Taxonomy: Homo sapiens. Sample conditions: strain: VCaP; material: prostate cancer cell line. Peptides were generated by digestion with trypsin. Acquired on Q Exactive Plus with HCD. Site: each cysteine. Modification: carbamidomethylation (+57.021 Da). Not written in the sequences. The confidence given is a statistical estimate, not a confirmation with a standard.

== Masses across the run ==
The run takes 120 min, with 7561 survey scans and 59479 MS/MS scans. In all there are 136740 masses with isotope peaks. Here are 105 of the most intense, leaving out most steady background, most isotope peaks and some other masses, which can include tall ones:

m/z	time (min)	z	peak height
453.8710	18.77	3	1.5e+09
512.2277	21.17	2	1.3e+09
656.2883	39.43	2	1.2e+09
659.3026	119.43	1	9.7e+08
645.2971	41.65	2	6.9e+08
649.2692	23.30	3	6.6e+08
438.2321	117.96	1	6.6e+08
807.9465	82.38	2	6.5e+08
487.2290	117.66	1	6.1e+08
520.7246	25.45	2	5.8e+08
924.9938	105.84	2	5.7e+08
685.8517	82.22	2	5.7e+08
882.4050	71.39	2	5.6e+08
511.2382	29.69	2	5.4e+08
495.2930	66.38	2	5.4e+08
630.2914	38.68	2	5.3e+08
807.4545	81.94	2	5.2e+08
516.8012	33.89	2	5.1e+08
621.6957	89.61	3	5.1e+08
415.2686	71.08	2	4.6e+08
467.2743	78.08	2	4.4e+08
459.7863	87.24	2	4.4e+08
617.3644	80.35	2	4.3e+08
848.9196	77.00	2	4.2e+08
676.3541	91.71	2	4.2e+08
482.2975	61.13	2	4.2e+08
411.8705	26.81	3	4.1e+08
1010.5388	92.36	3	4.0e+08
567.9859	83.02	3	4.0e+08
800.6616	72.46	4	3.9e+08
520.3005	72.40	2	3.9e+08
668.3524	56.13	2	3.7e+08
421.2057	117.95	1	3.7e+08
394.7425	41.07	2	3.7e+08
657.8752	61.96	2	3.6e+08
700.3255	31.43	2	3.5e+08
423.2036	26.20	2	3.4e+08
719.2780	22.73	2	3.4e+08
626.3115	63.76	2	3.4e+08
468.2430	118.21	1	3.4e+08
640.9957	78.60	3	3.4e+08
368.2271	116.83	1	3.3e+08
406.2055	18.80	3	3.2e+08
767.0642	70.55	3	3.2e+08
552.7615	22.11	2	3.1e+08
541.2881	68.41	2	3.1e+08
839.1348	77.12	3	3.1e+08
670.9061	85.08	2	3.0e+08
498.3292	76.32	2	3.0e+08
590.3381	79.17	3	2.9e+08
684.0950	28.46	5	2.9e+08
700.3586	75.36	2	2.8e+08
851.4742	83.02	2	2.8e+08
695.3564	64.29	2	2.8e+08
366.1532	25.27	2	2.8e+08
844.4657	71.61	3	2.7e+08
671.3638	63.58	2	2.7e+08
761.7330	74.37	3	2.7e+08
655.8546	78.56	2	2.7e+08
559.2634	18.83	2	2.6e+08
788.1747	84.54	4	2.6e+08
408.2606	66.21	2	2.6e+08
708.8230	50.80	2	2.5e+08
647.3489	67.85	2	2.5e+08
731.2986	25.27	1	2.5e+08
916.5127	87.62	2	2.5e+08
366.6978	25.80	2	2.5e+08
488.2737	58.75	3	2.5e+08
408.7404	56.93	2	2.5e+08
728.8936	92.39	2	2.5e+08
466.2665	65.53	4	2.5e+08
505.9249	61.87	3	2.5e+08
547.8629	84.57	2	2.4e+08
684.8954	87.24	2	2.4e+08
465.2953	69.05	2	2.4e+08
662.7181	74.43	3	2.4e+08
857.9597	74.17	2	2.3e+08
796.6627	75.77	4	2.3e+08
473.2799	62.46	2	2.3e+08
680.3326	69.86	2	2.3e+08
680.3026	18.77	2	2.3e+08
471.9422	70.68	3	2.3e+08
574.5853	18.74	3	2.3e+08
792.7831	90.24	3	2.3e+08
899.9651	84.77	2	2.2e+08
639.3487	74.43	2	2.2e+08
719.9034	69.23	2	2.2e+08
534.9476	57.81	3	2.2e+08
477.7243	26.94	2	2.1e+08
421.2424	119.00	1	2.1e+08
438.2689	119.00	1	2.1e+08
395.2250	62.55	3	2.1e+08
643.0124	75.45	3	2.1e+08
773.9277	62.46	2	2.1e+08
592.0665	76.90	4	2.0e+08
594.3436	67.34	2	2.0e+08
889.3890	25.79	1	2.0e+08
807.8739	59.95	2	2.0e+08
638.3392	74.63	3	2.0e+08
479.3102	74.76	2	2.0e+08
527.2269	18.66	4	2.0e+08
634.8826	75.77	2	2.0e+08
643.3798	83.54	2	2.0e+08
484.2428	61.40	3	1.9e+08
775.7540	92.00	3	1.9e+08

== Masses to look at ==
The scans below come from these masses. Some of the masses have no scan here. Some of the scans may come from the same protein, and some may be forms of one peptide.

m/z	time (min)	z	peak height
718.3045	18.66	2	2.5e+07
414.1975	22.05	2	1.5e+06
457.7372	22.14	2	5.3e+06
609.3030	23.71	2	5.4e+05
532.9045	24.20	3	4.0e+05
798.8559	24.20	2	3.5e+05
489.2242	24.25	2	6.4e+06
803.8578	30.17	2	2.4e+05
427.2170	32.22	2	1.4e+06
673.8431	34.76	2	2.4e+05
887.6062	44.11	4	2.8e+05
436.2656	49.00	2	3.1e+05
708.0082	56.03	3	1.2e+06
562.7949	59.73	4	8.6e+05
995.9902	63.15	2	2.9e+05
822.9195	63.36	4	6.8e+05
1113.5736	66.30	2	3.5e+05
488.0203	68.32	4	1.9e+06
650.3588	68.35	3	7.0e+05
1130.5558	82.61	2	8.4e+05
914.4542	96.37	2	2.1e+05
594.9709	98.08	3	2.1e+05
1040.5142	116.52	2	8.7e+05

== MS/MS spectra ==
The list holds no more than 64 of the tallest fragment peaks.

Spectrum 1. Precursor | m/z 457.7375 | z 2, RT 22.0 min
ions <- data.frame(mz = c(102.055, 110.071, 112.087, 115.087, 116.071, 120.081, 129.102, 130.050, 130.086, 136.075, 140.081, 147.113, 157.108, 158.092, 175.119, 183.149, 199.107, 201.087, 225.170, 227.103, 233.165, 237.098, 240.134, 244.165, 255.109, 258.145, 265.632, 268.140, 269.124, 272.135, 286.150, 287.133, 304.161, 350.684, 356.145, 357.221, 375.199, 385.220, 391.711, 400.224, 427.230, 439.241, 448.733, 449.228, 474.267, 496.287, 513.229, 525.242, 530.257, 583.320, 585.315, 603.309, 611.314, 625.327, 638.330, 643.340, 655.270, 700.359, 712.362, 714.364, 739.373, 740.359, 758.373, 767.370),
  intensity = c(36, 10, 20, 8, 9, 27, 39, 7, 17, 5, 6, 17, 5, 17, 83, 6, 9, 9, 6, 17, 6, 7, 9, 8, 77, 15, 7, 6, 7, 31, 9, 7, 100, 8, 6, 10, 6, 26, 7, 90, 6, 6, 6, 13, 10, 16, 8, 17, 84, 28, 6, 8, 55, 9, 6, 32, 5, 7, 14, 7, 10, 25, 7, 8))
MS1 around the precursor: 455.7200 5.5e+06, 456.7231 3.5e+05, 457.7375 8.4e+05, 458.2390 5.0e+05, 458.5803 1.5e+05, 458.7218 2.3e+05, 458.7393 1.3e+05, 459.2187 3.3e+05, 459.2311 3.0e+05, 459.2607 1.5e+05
Leading candidate: DRIPEER
Confidence: high, 99%
Next best: -
Explained peaks: 175.119: y1, 304.161: y2, 530.257: y4, 265.632: y4++, 643.340: y5, 400.224: y6++, 272.135: b2, 385.220: b3, 611.314: b5, 740.359: b6, 157.108: y1-H2O, 158.092: y1-NH3, 286.150: y2-H2O, 287.133: y2-NH3, 513.229: y4-NH3, 625.327: y5-H2O, 391.711: y6-NH3++, 255.109: b2-NH3, 357.221: a3, 583.320: a5, 712.362: a6, 448.733: precursor-H2O++, 449.228: precursor-NH3++, 199.107: PE-CO internal, 227.103: PE internal, 356.145: PEE internal, 496.287: RIPE internal, 102.055: imm. E, 112.087: imm. R-NH3

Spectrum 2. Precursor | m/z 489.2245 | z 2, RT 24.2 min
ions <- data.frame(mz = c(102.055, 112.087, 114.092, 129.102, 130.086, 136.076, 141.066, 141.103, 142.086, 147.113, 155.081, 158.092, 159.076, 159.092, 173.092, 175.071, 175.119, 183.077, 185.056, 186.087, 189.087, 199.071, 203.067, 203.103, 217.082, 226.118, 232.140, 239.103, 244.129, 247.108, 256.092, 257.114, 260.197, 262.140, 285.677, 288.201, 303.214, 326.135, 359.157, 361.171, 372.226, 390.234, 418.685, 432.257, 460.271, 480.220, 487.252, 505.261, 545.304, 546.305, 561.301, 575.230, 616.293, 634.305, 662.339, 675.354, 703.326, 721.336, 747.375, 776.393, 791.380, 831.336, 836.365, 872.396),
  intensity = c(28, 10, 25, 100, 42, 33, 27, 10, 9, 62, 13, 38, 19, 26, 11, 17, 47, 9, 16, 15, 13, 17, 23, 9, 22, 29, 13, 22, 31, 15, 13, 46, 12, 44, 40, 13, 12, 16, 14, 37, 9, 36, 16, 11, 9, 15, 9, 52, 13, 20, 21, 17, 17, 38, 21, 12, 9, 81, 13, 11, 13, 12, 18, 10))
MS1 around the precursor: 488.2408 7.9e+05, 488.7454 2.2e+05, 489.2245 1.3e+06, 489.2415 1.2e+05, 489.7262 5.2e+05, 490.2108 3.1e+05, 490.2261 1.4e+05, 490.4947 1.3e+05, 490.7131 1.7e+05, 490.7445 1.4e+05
Leading candidate: [+27.9949]-LDSEDKDK
Confidence: fairly high, 90%
Next best: -
Explained peaks: 147.113: y1, 262.140: y2, 390.234: y3, 505.261: y4, 634.305: y5, 721.336: y6, 361.171: y6++, 836.365: y7, 418.685: y7++, 142.086: b1, 257.114: b2, 831.336: b7, 129.102: y1-H2O, 130.086: y1-NH3, 244.129: y2-H2O, 372.226: y3-H2O, 487.252: y4-H2O, 616.293: y5-H2O, 703.326: y6-H2O, 239.103: b2-H2O, 326.135: b3-H2O, 114.092: a1, 480.220: precursor-H2O++, 175.071: DS-CO internal, 185.056: DS-H2O internal, 189.087: SE-CO internal, 199.071: SE-H2O internal, 203.067: DS internal, 217.082: SE internal, 359.157: DKD internal, 102.055: imm. E

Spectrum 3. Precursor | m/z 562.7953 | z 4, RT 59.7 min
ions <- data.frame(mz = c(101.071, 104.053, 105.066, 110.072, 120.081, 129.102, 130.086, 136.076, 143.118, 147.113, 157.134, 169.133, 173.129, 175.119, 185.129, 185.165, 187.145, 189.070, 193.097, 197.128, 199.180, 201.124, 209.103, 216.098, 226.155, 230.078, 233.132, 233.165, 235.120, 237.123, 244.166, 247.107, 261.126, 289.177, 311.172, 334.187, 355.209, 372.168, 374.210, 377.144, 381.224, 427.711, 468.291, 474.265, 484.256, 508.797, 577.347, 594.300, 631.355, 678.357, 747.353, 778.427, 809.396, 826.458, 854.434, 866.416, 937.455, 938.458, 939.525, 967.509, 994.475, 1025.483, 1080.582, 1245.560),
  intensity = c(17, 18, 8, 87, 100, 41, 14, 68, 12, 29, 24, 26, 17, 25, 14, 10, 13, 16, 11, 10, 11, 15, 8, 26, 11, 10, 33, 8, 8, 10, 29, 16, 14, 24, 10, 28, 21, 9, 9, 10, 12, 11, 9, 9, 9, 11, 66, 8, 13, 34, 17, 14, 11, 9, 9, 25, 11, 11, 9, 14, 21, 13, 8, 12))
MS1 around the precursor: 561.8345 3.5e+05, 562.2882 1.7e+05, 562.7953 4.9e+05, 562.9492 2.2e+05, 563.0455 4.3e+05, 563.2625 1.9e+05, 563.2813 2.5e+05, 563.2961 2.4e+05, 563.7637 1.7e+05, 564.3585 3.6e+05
Leading candidate: M[+15.9949]LINQHTLLFGGDTNPVHPK
Confidence: fairly high, 90%
Next best: -
Explained peaks: 147.113: y1, 244.166: y2, 381.224: y3, 577.347: y5, 289.177: y5++, 261.126: b2, 374.210: b3, 427.711: b7++, 967.509: b8, 484.256: b8++, 1080.582: b9, 129.102: y1-H2O, 130.086: y1-NH3, 226.155: y2-H2O, 197.128: b2-CH4SO, 994.475: b18-NH3++, 233.132: a2, 216.098: TN internal, 230.078: GGD internal, 235.120: HP internal, 311.172: NPV internal, 334.187: PVH internal, 377.144: FGGD internal, 101.071: imm. Q, 104.053: imm. M, 110.072: imm. H, 120.081: imm. F

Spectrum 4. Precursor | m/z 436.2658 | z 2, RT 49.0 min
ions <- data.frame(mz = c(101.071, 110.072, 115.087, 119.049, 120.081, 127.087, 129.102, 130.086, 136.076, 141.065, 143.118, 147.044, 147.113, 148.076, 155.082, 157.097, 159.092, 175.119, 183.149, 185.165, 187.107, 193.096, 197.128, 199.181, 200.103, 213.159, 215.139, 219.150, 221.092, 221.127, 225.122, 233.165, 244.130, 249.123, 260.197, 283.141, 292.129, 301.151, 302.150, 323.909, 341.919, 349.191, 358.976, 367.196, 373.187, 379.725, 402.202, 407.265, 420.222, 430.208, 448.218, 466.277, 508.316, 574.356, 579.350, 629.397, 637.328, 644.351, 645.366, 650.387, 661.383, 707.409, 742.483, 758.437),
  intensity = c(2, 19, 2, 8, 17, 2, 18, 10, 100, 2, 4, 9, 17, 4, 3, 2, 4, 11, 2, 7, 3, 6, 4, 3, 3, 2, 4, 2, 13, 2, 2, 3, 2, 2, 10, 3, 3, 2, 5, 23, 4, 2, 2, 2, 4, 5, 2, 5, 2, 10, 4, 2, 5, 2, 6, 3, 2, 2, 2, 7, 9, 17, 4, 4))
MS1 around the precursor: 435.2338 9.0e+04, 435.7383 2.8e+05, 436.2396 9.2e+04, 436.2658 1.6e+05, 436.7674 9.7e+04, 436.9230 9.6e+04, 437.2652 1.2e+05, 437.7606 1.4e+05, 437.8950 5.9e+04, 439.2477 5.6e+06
Leading candidate: LPSSNLLK
Confidence: fairly high, 85%
Next best: -
Explained peaks: 147.113: y1, 260.197: y2, 574.356: y5, 661.383: y6, 758.437: y7, 379.725: y7++, 129.102: y1-H2O, 130.086: y1-NH3, 367.196: b4-H2O, 707.409: b7-H2O, 183.149: a2

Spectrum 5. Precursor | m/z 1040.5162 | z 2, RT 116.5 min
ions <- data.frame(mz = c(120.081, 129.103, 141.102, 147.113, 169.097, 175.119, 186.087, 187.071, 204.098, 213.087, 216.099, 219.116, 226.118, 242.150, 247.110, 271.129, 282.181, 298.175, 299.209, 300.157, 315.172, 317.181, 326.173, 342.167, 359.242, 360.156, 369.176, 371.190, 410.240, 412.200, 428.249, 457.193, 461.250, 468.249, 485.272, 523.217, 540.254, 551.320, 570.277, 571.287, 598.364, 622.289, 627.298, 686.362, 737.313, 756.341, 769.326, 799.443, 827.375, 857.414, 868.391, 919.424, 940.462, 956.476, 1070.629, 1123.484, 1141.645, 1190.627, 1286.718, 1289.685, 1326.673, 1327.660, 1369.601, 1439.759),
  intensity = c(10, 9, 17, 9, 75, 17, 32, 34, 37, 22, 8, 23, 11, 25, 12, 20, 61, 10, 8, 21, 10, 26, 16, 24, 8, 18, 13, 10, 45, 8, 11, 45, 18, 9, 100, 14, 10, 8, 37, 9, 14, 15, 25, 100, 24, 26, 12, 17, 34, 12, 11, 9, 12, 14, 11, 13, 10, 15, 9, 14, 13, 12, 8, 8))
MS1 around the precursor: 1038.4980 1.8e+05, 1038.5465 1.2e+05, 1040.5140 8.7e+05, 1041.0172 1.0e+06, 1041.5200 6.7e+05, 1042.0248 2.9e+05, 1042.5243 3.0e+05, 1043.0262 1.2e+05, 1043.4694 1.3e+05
Leading candidate: M[+15.9949]VPDFYVDSIADLLPALQG
Confidence: fairly high, 90%
Next best: -
Explained peaks: 204.098: y2, 317.181: y3, 485.272: y5, 598.364: y6, 247.110: b2, 769.326: b6, 868.391: b7, 1369.601: b12, 186.087: y2-H2O, 187.071: y2-NH3, 300.157: y3-NH3, 371.190: y4-NH3, 468.249: y5-NH3, 919.424: b8-CH4SO, 219.116: a2, 282.181: LPA internal, 360.156: PDF internal, 410.240: PALQ internal, 523.217: PDFY internal, 622.289: PDFYV internal, 737.313: PDFYVD internal, 120.081: imm. F

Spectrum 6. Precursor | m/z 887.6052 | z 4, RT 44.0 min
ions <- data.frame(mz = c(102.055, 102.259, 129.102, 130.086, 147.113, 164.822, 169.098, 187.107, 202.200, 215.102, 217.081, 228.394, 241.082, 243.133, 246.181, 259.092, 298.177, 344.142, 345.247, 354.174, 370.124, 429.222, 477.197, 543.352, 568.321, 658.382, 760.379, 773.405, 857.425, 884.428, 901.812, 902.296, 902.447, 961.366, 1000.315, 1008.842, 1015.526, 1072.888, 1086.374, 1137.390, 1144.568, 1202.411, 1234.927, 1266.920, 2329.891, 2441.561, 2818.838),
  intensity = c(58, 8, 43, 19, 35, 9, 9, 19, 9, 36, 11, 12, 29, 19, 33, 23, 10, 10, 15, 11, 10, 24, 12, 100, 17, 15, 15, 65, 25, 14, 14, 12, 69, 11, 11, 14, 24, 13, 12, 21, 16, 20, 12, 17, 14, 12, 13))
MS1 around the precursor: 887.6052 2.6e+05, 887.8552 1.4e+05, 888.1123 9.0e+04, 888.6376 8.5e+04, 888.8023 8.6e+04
Leading candidate: VDEEDSDEESHHDEM[+15.9949]SEQEEELEDDPTVVK selected as M+1
Confidence: fairly high, 85%
Next best: -
Explained peaks: 147.113: y1, 246.181: y2, 345.247: y3, 543.352: y5, 658.382: y6, 773.405: y7, 902.447: y8, 1015.526: y9, 1144.568: y10, 215.102: b2, 344.142: b3, 1008.842: b17++, 1072.888: b18++, 1137.390: b19++, 129.102: y1-H2O, 130.086: y1-NH3, 884.428: y8-H2O, 187.107: a2, 217.081: ES internal, 241.082: EE-H2O internal, 243.133: EL internal, 259.092: EE internal, 298.177: PTV internal, 102.055: imm. E

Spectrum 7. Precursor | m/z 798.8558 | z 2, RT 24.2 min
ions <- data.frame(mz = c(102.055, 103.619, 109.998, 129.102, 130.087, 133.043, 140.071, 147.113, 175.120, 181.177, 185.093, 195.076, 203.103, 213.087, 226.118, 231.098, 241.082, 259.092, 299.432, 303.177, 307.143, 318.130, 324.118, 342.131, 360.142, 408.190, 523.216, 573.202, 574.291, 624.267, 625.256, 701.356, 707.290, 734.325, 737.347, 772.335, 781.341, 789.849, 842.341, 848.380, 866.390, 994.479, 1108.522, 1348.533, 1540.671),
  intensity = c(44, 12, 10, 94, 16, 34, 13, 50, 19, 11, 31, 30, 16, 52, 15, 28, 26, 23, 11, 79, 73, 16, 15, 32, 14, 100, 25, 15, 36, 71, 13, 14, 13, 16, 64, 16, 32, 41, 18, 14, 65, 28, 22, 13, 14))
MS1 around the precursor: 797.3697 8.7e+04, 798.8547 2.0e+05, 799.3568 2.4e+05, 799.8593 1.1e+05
Leading candidate: ETEENKELTDTCK
Confidence: high, 99%
Next best: -
Explained peaks: 147.113: y1, 307.143: y2, 408.190: y3, 523.216: y4, 624.267: y5, 737.347: y6, 866.390: y7, 994.479: y8, 1108.522: y9, 734.325: y12++, 231.098: b2, 360.142: b3, 129.102: y1-H2O, 130.087: y1-NH3, 848.380: y7-H2O, 213.087: b2-H2O, 342.131: b3-H2O, 842.341: b7-H2O, 102.055: a1, 203.103: a2, 789.849: precursor-H2O++, 241.082: EE-H2O internal, 259.092: EE internal, 318.130: TDT internal, 133.043: imm. C(cam)

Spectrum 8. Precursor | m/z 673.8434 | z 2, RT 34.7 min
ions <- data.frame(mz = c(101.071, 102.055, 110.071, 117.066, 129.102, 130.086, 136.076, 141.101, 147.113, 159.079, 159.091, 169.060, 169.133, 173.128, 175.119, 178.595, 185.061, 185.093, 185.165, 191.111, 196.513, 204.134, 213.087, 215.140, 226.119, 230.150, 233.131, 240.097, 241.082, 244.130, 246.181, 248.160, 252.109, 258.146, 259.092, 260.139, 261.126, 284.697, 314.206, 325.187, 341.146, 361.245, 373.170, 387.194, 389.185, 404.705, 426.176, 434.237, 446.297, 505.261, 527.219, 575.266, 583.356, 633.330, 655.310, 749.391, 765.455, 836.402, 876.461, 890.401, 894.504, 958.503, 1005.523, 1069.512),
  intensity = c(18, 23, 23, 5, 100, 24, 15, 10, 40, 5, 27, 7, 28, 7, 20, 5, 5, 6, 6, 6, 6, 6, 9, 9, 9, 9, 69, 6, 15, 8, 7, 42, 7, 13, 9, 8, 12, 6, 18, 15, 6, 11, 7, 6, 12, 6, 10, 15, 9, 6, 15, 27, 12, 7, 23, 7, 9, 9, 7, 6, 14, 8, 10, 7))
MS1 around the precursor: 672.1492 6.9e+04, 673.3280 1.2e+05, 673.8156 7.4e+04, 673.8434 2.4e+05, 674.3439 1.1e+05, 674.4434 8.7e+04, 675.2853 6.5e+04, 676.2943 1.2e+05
Leading candidate: M[+15.9949]IQEVM[+15.9949]HSLVK
Confidence: high, 99%
Next best: -
Explained peaks: 147.113: y1, 246.181: y2, 446.297: y4, 583.356: y5, 958.503: y8, 261.126: b2, 389.185: b3, 129.102: y1-H2O, 130.086: y1-NH3, 894.504: y8-CH4SO, 325.187: b3-CH4SO, 233.131: a2, 101.071: imm. Q, 102.055: imm. E, 110.071: imm. H

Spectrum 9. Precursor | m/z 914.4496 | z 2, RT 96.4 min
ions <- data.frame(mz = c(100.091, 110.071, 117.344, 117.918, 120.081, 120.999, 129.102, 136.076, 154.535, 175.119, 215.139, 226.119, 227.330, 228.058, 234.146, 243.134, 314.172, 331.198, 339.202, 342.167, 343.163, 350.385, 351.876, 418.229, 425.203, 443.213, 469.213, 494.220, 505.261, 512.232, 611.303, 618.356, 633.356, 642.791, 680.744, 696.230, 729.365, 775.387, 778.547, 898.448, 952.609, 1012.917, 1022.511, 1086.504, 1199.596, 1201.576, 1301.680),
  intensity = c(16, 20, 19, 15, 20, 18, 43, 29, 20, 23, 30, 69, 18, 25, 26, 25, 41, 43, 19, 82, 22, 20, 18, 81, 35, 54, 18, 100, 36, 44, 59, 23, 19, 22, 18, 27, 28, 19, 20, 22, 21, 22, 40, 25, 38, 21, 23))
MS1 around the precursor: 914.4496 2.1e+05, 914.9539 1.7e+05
Leading candidate: [+42.0106]-ADLTSVLTSVM[+15.9949]FSPSSK
Confidence: fairly high, 90%
Next best: -
Explained peaks: 234.146: y2, 418.229: y4, 505.261: y5, 898.448: y8, 1086.504: y10, 1199.596: y11, 342.167: b3, 443.213: b4, 129.102: y1-H2O, 1022.511: y10-CH4SO, 425.203: b4-H2O, 512.232: b5-H2O, 611.303: b6-H2O, 314.172: a3, 120.081: imm. F

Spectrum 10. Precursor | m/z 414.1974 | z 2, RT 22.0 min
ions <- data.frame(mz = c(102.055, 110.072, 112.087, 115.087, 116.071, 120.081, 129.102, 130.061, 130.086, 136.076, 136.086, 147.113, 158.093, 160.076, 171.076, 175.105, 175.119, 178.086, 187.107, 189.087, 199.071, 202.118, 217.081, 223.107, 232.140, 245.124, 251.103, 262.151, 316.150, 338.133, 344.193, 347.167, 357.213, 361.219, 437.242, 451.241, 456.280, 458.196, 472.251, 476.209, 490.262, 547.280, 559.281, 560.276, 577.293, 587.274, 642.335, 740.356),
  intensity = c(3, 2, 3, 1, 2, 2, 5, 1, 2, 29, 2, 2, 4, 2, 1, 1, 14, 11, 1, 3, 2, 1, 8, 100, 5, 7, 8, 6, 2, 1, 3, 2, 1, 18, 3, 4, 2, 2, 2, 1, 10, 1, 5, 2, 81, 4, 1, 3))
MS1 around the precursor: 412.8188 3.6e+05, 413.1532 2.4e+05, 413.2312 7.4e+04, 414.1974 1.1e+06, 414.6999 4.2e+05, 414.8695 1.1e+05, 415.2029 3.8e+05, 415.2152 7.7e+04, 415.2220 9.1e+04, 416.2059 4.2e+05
Leading candidate: SYSEVSR
Confidence: high, 99%
Next best: -
Explained peaks: 175.119: y1, 262.151: y2, 361.219: y3, 490.262: y4, 577.293: y5, 740.356: y6, 251.103: b2, 338.133: b3, 158.093: y1-NH3, 245.124: y2-NH3, 344.193: y3-NH3, 472.251: y4-H2O, 559.281: y5-H2O, 223.107: a2, 187.107: VS internal, 189.087: SE-CO internal, 199.071: SE-H2O internal, 217.081: SE internal, 316.150: SEV internal, 102.055: imm. E, 112.087: imm. R-NH3, 136.076: imm. Y

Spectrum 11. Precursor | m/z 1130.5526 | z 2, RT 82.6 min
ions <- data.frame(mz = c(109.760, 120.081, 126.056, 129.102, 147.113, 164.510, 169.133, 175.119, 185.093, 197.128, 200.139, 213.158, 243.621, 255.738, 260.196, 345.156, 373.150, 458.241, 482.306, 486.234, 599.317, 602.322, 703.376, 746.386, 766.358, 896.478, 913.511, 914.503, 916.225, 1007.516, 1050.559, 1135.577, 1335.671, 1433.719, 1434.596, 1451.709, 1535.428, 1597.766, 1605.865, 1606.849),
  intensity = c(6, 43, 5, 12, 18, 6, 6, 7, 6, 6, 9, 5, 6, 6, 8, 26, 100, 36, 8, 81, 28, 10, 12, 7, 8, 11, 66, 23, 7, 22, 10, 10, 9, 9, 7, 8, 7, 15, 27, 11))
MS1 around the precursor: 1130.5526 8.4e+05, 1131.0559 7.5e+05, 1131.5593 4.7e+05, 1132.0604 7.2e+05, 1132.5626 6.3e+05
Leading candidate: [-17.0265]-QNFLLFDM[+15.9949]TTHPLTNNNIK
Confidence: high, 99%
Next best: -
Explained peaks: 147.113: y1, 260.196: y2, 602.322: y5, 703.376: y6, 913.511: y8, 1050.559: y9, 373.150: b3, 486.234: b4, 599.317: b5, 746.386: b6, 129.102: y1-H2O, 896.478: y8-NH3, 345.156: a3, 458.241: a4, 120.081: imm. F

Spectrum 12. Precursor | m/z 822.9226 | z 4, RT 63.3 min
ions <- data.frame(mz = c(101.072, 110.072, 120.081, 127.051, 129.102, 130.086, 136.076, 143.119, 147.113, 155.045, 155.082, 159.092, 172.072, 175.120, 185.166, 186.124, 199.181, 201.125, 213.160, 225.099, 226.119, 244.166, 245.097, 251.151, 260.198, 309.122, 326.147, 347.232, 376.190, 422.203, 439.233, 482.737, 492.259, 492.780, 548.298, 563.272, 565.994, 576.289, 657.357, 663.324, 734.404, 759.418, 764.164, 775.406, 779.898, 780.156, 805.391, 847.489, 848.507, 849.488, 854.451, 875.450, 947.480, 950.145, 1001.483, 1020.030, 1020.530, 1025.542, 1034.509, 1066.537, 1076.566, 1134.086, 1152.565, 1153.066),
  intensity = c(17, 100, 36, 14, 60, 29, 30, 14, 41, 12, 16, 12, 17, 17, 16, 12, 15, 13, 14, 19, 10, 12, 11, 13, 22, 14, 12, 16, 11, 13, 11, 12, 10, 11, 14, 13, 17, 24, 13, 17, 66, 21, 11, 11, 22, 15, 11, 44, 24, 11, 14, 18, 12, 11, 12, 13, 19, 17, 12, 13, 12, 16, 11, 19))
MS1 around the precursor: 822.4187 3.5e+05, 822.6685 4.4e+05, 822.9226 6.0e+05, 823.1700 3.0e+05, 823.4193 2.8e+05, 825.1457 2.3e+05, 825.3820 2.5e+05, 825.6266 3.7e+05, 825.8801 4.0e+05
Leading candidate: GNPGLHSPM[+15.9949]LDLDNDTRPSVLGHLSQTASLK selected as M+2
Confidence: fairly high, 90%
Next best: -
Explained peaks: 147.113: y1, 260.198: y2, 347.232: y3, 734.404: y7, 847.489: y8, 492.780: y9++, 1020.030: y19++, 1076.566: y20++, 1134.086: y21++, 875.450: y24+++, 950.145: y26+++, 172.072: b2, 326.147: b4, 439.233: b5, 576.289: b6, 663.324: b7, 129.102: y1-H2O, 130.086: y1-NH3, 201.125: y4-NH3++, 251.151: y5-H2O++, 155.045: b2-NH3, 309.122: b4-NH3, 422.203: b5-NH3, 548.298: a6, 155.082: PG internal, 185.166: VL-CO internal, 213.160: VL internal, 225.099: HS internal, 245.097: PM[+15.9949] internal, 492.259: PGLHS internal, 101.072: imm. Q, 110.072: imm. H, 1020.530: y19++ isotope

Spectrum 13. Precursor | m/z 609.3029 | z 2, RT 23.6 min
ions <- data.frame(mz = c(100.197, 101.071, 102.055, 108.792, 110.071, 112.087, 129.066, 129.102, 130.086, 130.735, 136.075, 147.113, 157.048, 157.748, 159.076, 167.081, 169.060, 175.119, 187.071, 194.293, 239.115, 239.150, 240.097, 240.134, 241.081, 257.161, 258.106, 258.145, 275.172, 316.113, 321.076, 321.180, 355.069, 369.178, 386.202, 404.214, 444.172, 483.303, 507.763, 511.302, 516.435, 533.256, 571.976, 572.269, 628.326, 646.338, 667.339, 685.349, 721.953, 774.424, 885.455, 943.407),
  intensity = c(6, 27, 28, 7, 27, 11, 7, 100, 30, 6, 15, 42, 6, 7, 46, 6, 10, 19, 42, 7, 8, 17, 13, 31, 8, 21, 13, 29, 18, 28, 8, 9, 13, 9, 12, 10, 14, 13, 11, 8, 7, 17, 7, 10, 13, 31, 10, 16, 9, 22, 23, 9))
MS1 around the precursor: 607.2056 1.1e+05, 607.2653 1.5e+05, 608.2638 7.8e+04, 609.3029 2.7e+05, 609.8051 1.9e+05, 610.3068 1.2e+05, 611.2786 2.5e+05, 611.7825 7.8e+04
Leading candidate: DAEQKIEEQK
Confidence: high, 99%
Next best: -
Explained peaks: 147.113: y1, 275.172: y2, 404.214: y3, 533.256: y4, 646.338: y5, 774.424: y6, 187.071: b2, 316.113: b3, 444.172: b4, 572.269: b5, 685.349: b6, 129.102: y1-H2O, 130.086: y1-NH3, 257.161: y2-H2O, 258.145: y2-NH3, 386.202: y3-H2O, 628.326: y5-H2O, 885.455: y7-NH3, 507.763: y8-NH3++, 169.060: b2-H2O, 667.339: b6-H2O, 159.076: a2, 240.097: EQ-H2O internal, 258.106: EQ internal, 101.071: imm. Q, 102.055: imm. E

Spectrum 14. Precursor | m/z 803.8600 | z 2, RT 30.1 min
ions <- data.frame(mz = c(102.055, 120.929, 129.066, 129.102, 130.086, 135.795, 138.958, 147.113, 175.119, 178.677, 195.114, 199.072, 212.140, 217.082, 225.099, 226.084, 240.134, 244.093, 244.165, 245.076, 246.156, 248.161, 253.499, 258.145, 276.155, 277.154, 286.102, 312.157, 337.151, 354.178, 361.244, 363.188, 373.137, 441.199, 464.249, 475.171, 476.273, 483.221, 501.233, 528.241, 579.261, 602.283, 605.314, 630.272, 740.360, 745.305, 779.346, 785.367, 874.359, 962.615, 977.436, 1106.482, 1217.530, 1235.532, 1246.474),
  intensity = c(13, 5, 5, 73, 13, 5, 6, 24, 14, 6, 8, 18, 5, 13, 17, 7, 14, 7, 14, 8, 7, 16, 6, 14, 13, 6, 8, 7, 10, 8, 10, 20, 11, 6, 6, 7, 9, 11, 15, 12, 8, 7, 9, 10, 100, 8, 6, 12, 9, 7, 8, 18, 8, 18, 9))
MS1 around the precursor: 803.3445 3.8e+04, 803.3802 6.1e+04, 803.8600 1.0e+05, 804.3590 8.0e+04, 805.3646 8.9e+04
Leading candidate: [+27.9949]-SQKEEDEQEDLTK
Confidence: fairly high, 90%
Next best: -
Explained peaks: 147.113: y1, 248.161: y2, 361.244: y3, 476.273: y4, 605.314: y5, 977.436: y8, 1106.482: y9, 1235.532: y10, 244.093: b2, 501.233: b4, 630.272: b5, 745.305: b6, 1246.474: b10, 129.102: y1-H2O, 130.086: y1-NH3, 1217.530: y10-H2O, 226.084: b2-H2O, 354.178: b3-H2O, 483.221: b4-H2O, 602.283: a5, 373.137: DEQ internal, 102.055: imm. E

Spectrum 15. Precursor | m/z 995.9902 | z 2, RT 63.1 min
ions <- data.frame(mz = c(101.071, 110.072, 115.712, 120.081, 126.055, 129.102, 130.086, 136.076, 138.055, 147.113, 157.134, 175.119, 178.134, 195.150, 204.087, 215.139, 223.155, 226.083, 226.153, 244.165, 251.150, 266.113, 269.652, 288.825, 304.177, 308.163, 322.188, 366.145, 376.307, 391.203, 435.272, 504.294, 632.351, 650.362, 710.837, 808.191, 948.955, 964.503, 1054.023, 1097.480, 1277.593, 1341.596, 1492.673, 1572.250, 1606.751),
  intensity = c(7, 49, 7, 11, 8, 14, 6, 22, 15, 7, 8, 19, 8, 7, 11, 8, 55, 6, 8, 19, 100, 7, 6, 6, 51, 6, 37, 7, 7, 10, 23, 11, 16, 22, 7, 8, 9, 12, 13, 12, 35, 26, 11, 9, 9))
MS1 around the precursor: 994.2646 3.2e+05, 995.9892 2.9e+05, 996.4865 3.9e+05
Leading candidate: HLALSQPFSFTQQDM[+15.9949]PK
Confidence: high, 99%
Next best: -
Explained peaks: 147.113: y1, 244.165: y2, 391.203: y3, 1097.480: y9, 1341.596: y11, 251.150: b2, 322.188: b3, 435.272: b4, 650.362: b6, 129.102: y1-H2O, 130.086: y1-NH3, 226.153: y2-H2O, 304.177: b3-H2O, 504.294: b5-H2O, 632.351: b6-H2O, 964.503: b9-NH3, 223.155: a2, 101.071: imm. Q, 110.072: imm. H, 120.081: imm. F

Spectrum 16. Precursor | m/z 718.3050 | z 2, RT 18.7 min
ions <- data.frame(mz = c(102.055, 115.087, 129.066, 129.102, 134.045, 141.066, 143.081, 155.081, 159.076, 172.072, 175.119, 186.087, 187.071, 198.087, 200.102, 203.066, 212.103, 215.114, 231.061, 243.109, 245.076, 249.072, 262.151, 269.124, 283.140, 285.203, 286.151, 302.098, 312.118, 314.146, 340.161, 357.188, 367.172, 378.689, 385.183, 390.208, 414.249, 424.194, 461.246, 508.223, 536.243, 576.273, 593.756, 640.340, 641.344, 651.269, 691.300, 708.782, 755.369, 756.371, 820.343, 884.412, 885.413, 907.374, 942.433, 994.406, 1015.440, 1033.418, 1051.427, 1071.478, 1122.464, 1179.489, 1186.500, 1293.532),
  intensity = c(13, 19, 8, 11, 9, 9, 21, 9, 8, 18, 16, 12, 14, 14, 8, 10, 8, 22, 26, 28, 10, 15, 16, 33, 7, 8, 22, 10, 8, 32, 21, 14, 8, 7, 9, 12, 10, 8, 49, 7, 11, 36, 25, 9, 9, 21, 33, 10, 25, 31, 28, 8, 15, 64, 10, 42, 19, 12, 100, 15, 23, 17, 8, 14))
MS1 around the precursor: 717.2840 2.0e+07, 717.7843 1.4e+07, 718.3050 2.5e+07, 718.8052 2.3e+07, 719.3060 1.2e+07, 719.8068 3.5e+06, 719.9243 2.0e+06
Leading candidate: AAGGGAGSSEDDAQSR
Confidence: high, 99%
Next best: -
Explained peaks: 175.119: y1, 262.151: y2, 390.208: y3, 461.246: y4, 576.273: y5, 691.300: y6, 820.343: y7, 907.374: y8, 994.406: y9, 1051.427: y10, 1122.464: y11, 1179.489: y12, 1293.532: y14, 143.081: b2, 200.102: b3, 314.146: b5, 385.183: b6, 1033.418: y10-H2O, 367.172: b6-H2O, 424.194: b7-H2O, 115.087: a2, 286.151: a5, 357.188: a6, 129.066: AG internal, 159.076: DA-CO internal, 172.072: GGG internal, 186.087: AGG internal, 187.071: DA internal, 203.066: DD-CO internal, 231.061: DD internal, 243.109: AGGG internal, 245.076: ED internal, 302.098: DDA internal, 102.055: imm. E

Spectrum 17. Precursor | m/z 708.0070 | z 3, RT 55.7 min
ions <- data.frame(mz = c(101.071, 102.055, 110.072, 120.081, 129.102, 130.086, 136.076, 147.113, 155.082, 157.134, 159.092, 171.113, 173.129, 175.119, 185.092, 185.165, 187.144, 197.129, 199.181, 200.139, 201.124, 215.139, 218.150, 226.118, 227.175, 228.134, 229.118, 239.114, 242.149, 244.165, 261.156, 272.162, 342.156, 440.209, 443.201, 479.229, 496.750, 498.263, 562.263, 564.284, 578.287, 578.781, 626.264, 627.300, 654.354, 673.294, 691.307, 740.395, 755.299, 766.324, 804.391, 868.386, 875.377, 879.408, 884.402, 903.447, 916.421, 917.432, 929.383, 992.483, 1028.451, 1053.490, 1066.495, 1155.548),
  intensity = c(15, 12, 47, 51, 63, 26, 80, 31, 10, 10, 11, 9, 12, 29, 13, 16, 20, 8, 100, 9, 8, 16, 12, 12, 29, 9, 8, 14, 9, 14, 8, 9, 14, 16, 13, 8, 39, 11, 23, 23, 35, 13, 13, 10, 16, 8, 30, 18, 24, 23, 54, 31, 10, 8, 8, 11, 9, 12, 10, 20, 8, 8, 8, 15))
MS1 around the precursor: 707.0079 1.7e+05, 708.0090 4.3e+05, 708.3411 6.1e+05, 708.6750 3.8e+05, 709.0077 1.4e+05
Leading candidate: LLGFHTHADYVLEM[+15.9949]NM[+15.9949]AK
Confidence: high, 99%
Next best: -
Explained peaks: 147.113: y1, 218.150: y2, 479.229: y4, 626.264: y5, 755.299: y6, 868.386: y7, 227.175: b2, 992.483: b9, 496.750: b9++, 1155.548: b10, 578.287: b10++, 879.408: b15++, 129.102: y1-H2O, 130.086: y1-NH3, 200.139: y2-H2O, 201.124: y2-NH3, 562.263: y5-CH4SO, 691.307: y6-CH4SO, 804.391: y7-CH4SO, 199.181: a2, 171.113: LG internal, 239.114: HT internal, 342.156: GFH internal, 443.201: GFHT internal, 102.055: imm. E, 110.072: imm. H, 120.081: imm. F, 136.076: imm. Y

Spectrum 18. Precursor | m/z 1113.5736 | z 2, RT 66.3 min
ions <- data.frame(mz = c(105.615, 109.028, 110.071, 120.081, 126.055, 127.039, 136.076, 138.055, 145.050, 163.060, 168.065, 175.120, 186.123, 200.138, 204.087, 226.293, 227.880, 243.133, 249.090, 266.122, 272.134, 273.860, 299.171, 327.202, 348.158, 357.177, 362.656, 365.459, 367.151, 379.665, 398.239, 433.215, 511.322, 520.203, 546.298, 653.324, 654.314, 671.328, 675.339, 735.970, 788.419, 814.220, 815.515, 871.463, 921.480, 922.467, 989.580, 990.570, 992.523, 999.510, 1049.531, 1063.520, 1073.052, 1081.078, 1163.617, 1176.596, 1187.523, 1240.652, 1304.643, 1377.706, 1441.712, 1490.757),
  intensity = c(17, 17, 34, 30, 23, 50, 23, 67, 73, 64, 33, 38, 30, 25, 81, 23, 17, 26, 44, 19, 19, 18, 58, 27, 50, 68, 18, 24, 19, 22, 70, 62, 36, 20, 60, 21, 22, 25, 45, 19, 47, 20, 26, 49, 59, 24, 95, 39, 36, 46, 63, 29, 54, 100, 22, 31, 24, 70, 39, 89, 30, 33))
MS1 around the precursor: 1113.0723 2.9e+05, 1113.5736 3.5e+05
Leading candidate: IENLSNLHQLQM[+15.9949]LELGSNR selected as M+1
Confidence: high, 99%
Next best: -
Explained peaks: 175.120: y1, 433.215: y4, 546.298: y5, 675.339: y6, 788.419: y7, 1063.520: y9, 1176.596: y10, 1304.643: y11, 1441.712: y12, 243.133: b2, 357.177: b3, 671.328: b6, 921.480: b8, 1049.531: b9, 272.134: y2-NH3, 871.463: y8-CH4SO, 1240.652: y11-CH4SO, 653.324: b6-H2O, 654.314: b6-NH3, 110.071: imm. H

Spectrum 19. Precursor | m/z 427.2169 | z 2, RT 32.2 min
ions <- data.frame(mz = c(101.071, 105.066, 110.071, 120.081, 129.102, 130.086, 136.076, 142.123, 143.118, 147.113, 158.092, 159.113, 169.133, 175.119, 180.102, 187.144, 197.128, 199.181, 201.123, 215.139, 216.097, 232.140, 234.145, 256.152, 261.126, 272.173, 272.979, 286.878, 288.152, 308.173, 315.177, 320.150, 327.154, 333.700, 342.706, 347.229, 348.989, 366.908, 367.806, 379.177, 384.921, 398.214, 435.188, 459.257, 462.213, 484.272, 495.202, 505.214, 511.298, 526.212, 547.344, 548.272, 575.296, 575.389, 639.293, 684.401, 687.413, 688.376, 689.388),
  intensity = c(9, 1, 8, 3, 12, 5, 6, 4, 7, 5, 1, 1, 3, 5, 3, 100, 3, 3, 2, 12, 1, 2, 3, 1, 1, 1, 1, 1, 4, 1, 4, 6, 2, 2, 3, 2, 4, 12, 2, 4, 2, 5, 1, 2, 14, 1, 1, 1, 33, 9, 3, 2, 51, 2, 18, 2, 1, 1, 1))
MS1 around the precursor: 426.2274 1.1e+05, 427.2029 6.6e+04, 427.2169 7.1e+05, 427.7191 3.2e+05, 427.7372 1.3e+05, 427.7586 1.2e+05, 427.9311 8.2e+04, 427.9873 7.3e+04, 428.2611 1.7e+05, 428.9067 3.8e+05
Leading candidate: TILM[+15.9949]M[+15.9949]GR
Confidence: high, 99%
Next best: -
Explained peaks: 175.119: y1, 232.140: y2, 379.177: y3, 526.212: y4, 639.293: y5, 320.150: y5++, 215.139: b2, 158.092: y1-NH3, 315.177: y3-CH4SO, 462.213: y4-CH4SO, 575.296: y5-CH4SO, 288.152: y5-CH4SO++, 197.128: b2-H2O, 187.144: a2

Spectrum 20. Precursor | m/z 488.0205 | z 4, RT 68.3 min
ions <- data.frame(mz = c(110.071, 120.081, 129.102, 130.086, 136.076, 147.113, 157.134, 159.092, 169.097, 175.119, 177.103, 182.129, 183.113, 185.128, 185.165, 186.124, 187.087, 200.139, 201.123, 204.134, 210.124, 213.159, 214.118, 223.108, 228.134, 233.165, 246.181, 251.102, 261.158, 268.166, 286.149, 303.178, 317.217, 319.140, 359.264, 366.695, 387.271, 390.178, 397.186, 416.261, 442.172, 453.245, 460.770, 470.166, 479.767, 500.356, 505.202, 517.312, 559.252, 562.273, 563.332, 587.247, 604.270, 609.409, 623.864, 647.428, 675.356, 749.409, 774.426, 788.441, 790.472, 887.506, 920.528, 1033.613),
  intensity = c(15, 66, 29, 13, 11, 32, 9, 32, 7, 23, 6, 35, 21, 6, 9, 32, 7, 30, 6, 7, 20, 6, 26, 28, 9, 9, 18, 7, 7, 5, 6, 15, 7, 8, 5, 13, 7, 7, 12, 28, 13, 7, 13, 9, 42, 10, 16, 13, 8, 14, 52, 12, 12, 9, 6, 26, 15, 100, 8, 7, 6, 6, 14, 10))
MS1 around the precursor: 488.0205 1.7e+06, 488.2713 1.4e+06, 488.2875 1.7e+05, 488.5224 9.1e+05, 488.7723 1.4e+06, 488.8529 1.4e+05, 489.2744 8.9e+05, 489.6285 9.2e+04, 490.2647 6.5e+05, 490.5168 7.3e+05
Leading candidate: FGNADVVNVLSSHHLIVK
Confidence: high, 99%
Next best: -
Explained peaks: 147.113: y1, 246.181: y2, 359.264: y3, 609.409: y5, 920.528: y8, 460.770: y8++, 1033.613: y9, 517.312: y9++, 623.864: y11++, 319.140: b3, 390.178: b4, 505.202: b5, 604.270: b6, 129.102: y1-H2O, 130.086: y1-NH3, 187.087: b2-H2O, 587.247: b6-NH3, 177.103: a2, 110.071: imm. H, 120.081: imm. F

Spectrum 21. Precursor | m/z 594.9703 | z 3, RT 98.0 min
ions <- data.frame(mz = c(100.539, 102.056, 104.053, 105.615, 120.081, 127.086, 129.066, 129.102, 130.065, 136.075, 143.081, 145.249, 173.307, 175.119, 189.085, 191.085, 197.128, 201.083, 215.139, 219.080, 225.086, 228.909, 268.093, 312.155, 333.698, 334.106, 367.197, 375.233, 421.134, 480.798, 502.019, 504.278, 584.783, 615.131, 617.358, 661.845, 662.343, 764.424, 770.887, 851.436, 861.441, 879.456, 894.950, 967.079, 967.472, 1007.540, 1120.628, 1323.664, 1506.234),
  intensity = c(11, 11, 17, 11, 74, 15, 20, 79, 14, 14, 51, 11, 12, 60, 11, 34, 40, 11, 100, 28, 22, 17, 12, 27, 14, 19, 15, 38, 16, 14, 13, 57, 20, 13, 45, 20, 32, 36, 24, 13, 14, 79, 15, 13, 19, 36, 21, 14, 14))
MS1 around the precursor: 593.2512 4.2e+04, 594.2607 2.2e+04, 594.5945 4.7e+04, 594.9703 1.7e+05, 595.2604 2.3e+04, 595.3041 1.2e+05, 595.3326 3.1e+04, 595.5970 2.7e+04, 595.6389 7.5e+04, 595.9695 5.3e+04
Leading candidate: EISMSDLKDFLESIR
Confidence: high, 99%
Next best: -
Explained peaks: 175.119: y1, 375.233: y3, 504.278: y4, 617.358: y5, 764.424: y6, 879.456: y7, 1007.540: y8, 1120.628: y9, 661.845: y11++, 770.887: y13++, 861.441: y7-H2O, 312.155: b3-H2O, 102.056: a1, 215.139: a2, 191.085: SM-CO internal, 219.080: SM internal, 334.106: MSD internal, 421.134: SMSD internal, 104.053: imm. M, 120.081: imm. F, 662.343: y11++ isotope

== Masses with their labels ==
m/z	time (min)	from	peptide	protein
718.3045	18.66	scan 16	AAGGGAGSSEDDAQSR	GOLPH3
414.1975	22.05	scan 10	SYSEVSR	STBD1
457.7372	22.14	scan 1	DRIPEER	EXOC6
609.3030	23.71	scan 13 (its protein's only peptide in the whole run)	DAEQKIEEQK	CCDC174 (rests on one peptide)
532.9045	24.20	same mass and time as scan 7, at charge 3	ETEENKELTDTCK	SMARCC1
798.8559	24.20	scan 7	ETEENKELTDTCK	SMARCC1
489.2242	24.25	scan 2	[+27.9949]-LDSEDKDK	EEF2
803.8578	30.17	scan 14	[+27.9949]-SQKEEDEQEDLTK	SMARCC1
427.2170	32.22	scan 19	TILM[+15.9949]M[+15.9949]GR	EEF2
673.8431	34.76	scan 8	M[+15.9949]IQEVM[+15.9949]HSLVK	EXOC2
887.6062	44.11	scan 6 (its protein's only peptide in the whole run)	VDEEDSDEESHHDEM[+15.9949]SEQEEELEDDPTVVK selected as M+1	MTRES1 (rests on one peptide)
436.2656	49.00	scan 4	LPSSNLLK	STBD1
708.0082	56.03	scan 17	LLGFHTHADYVLEM[+15.9949]NM[+15.9949]AK	THOP1
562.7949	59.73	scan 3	M[+15.9949]LINQHTLLFGGDTNPVHPK	PDK3
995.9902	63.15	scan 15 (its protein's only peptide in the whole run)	HLALSQPFSFTQQDM[+15.9949]PK	SENP3 (rests on one peptide)
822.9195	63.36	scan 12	GNPGLHSPM[+15.9949]LDLDNDTRPSVLGHLSQTASLK selected as M+2	EXOC2
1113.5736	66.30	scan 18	IENLSNLHQLQM[+15.9949]LELGSNR selected as M+1	PPP1R7
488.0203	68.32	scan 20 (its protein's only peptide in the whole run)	FGNADVVNVLSSHHLIVK	ANKLE2 (rests on one peptide)
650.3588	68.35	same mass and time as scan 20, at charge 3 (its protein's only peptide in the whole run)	FGNADVVNVLSSHHLIVK	ANKLE2 (rests on one peptide)
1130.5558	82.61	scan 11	[-17.0265]-QNFLLFDM[+15.9949]TTHPLTNNNIK	GOLPH3
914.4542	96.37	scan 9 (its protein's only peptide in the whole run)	[+42.0106]-ADLTSVLTSVM[+15.9949]FSPSSK	MSI2 (rests on one peptide)
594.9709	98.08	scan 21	EISMSDLKDFLESIR	EXOC6
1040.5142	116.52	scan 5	M[+15.9949]VPDFYVDSIADLLPALQG	-

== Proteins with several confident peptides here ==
- Scans 1 and 21: 2 peptides of Exocyst complex component 6 (EXOC6, Q8TAG9). These scans cover residues 194-208 and 249-255 of its 804 residues.
- Scans 2 and 19: 2 peptides of Elongation factor 2 (EEF2, P13639). These scans cover residues 323-330 and 450-456 of its 858 residues.
- Scans 4 and 10: 2 peptides of Starch-binding domain-containing protein 1 (STBD1, O95210). These scans cover residues 136-142 and 173-180 of its 358 residues.
- Scans 7 and 14: 2 peptides of SWI/SNF complex subunit SMARCC1 (SMARCC1, Q92922). These scans cover residues 357-369 and 834-846 of its 1105 residues.
- Scans 8 and 12: 2 peptides of Exocyst complex component 2 (EXOC2, Q96KP1). These scans cover residues 398-428 and 505-515 of its 924 residues.
- Scans 11 and 16: 2 peptides of Golgi phosphoprotein 3 (GOLPH3, Q9H4A6). These scans cover residues 28-43 and 192-210 of its 298 residues.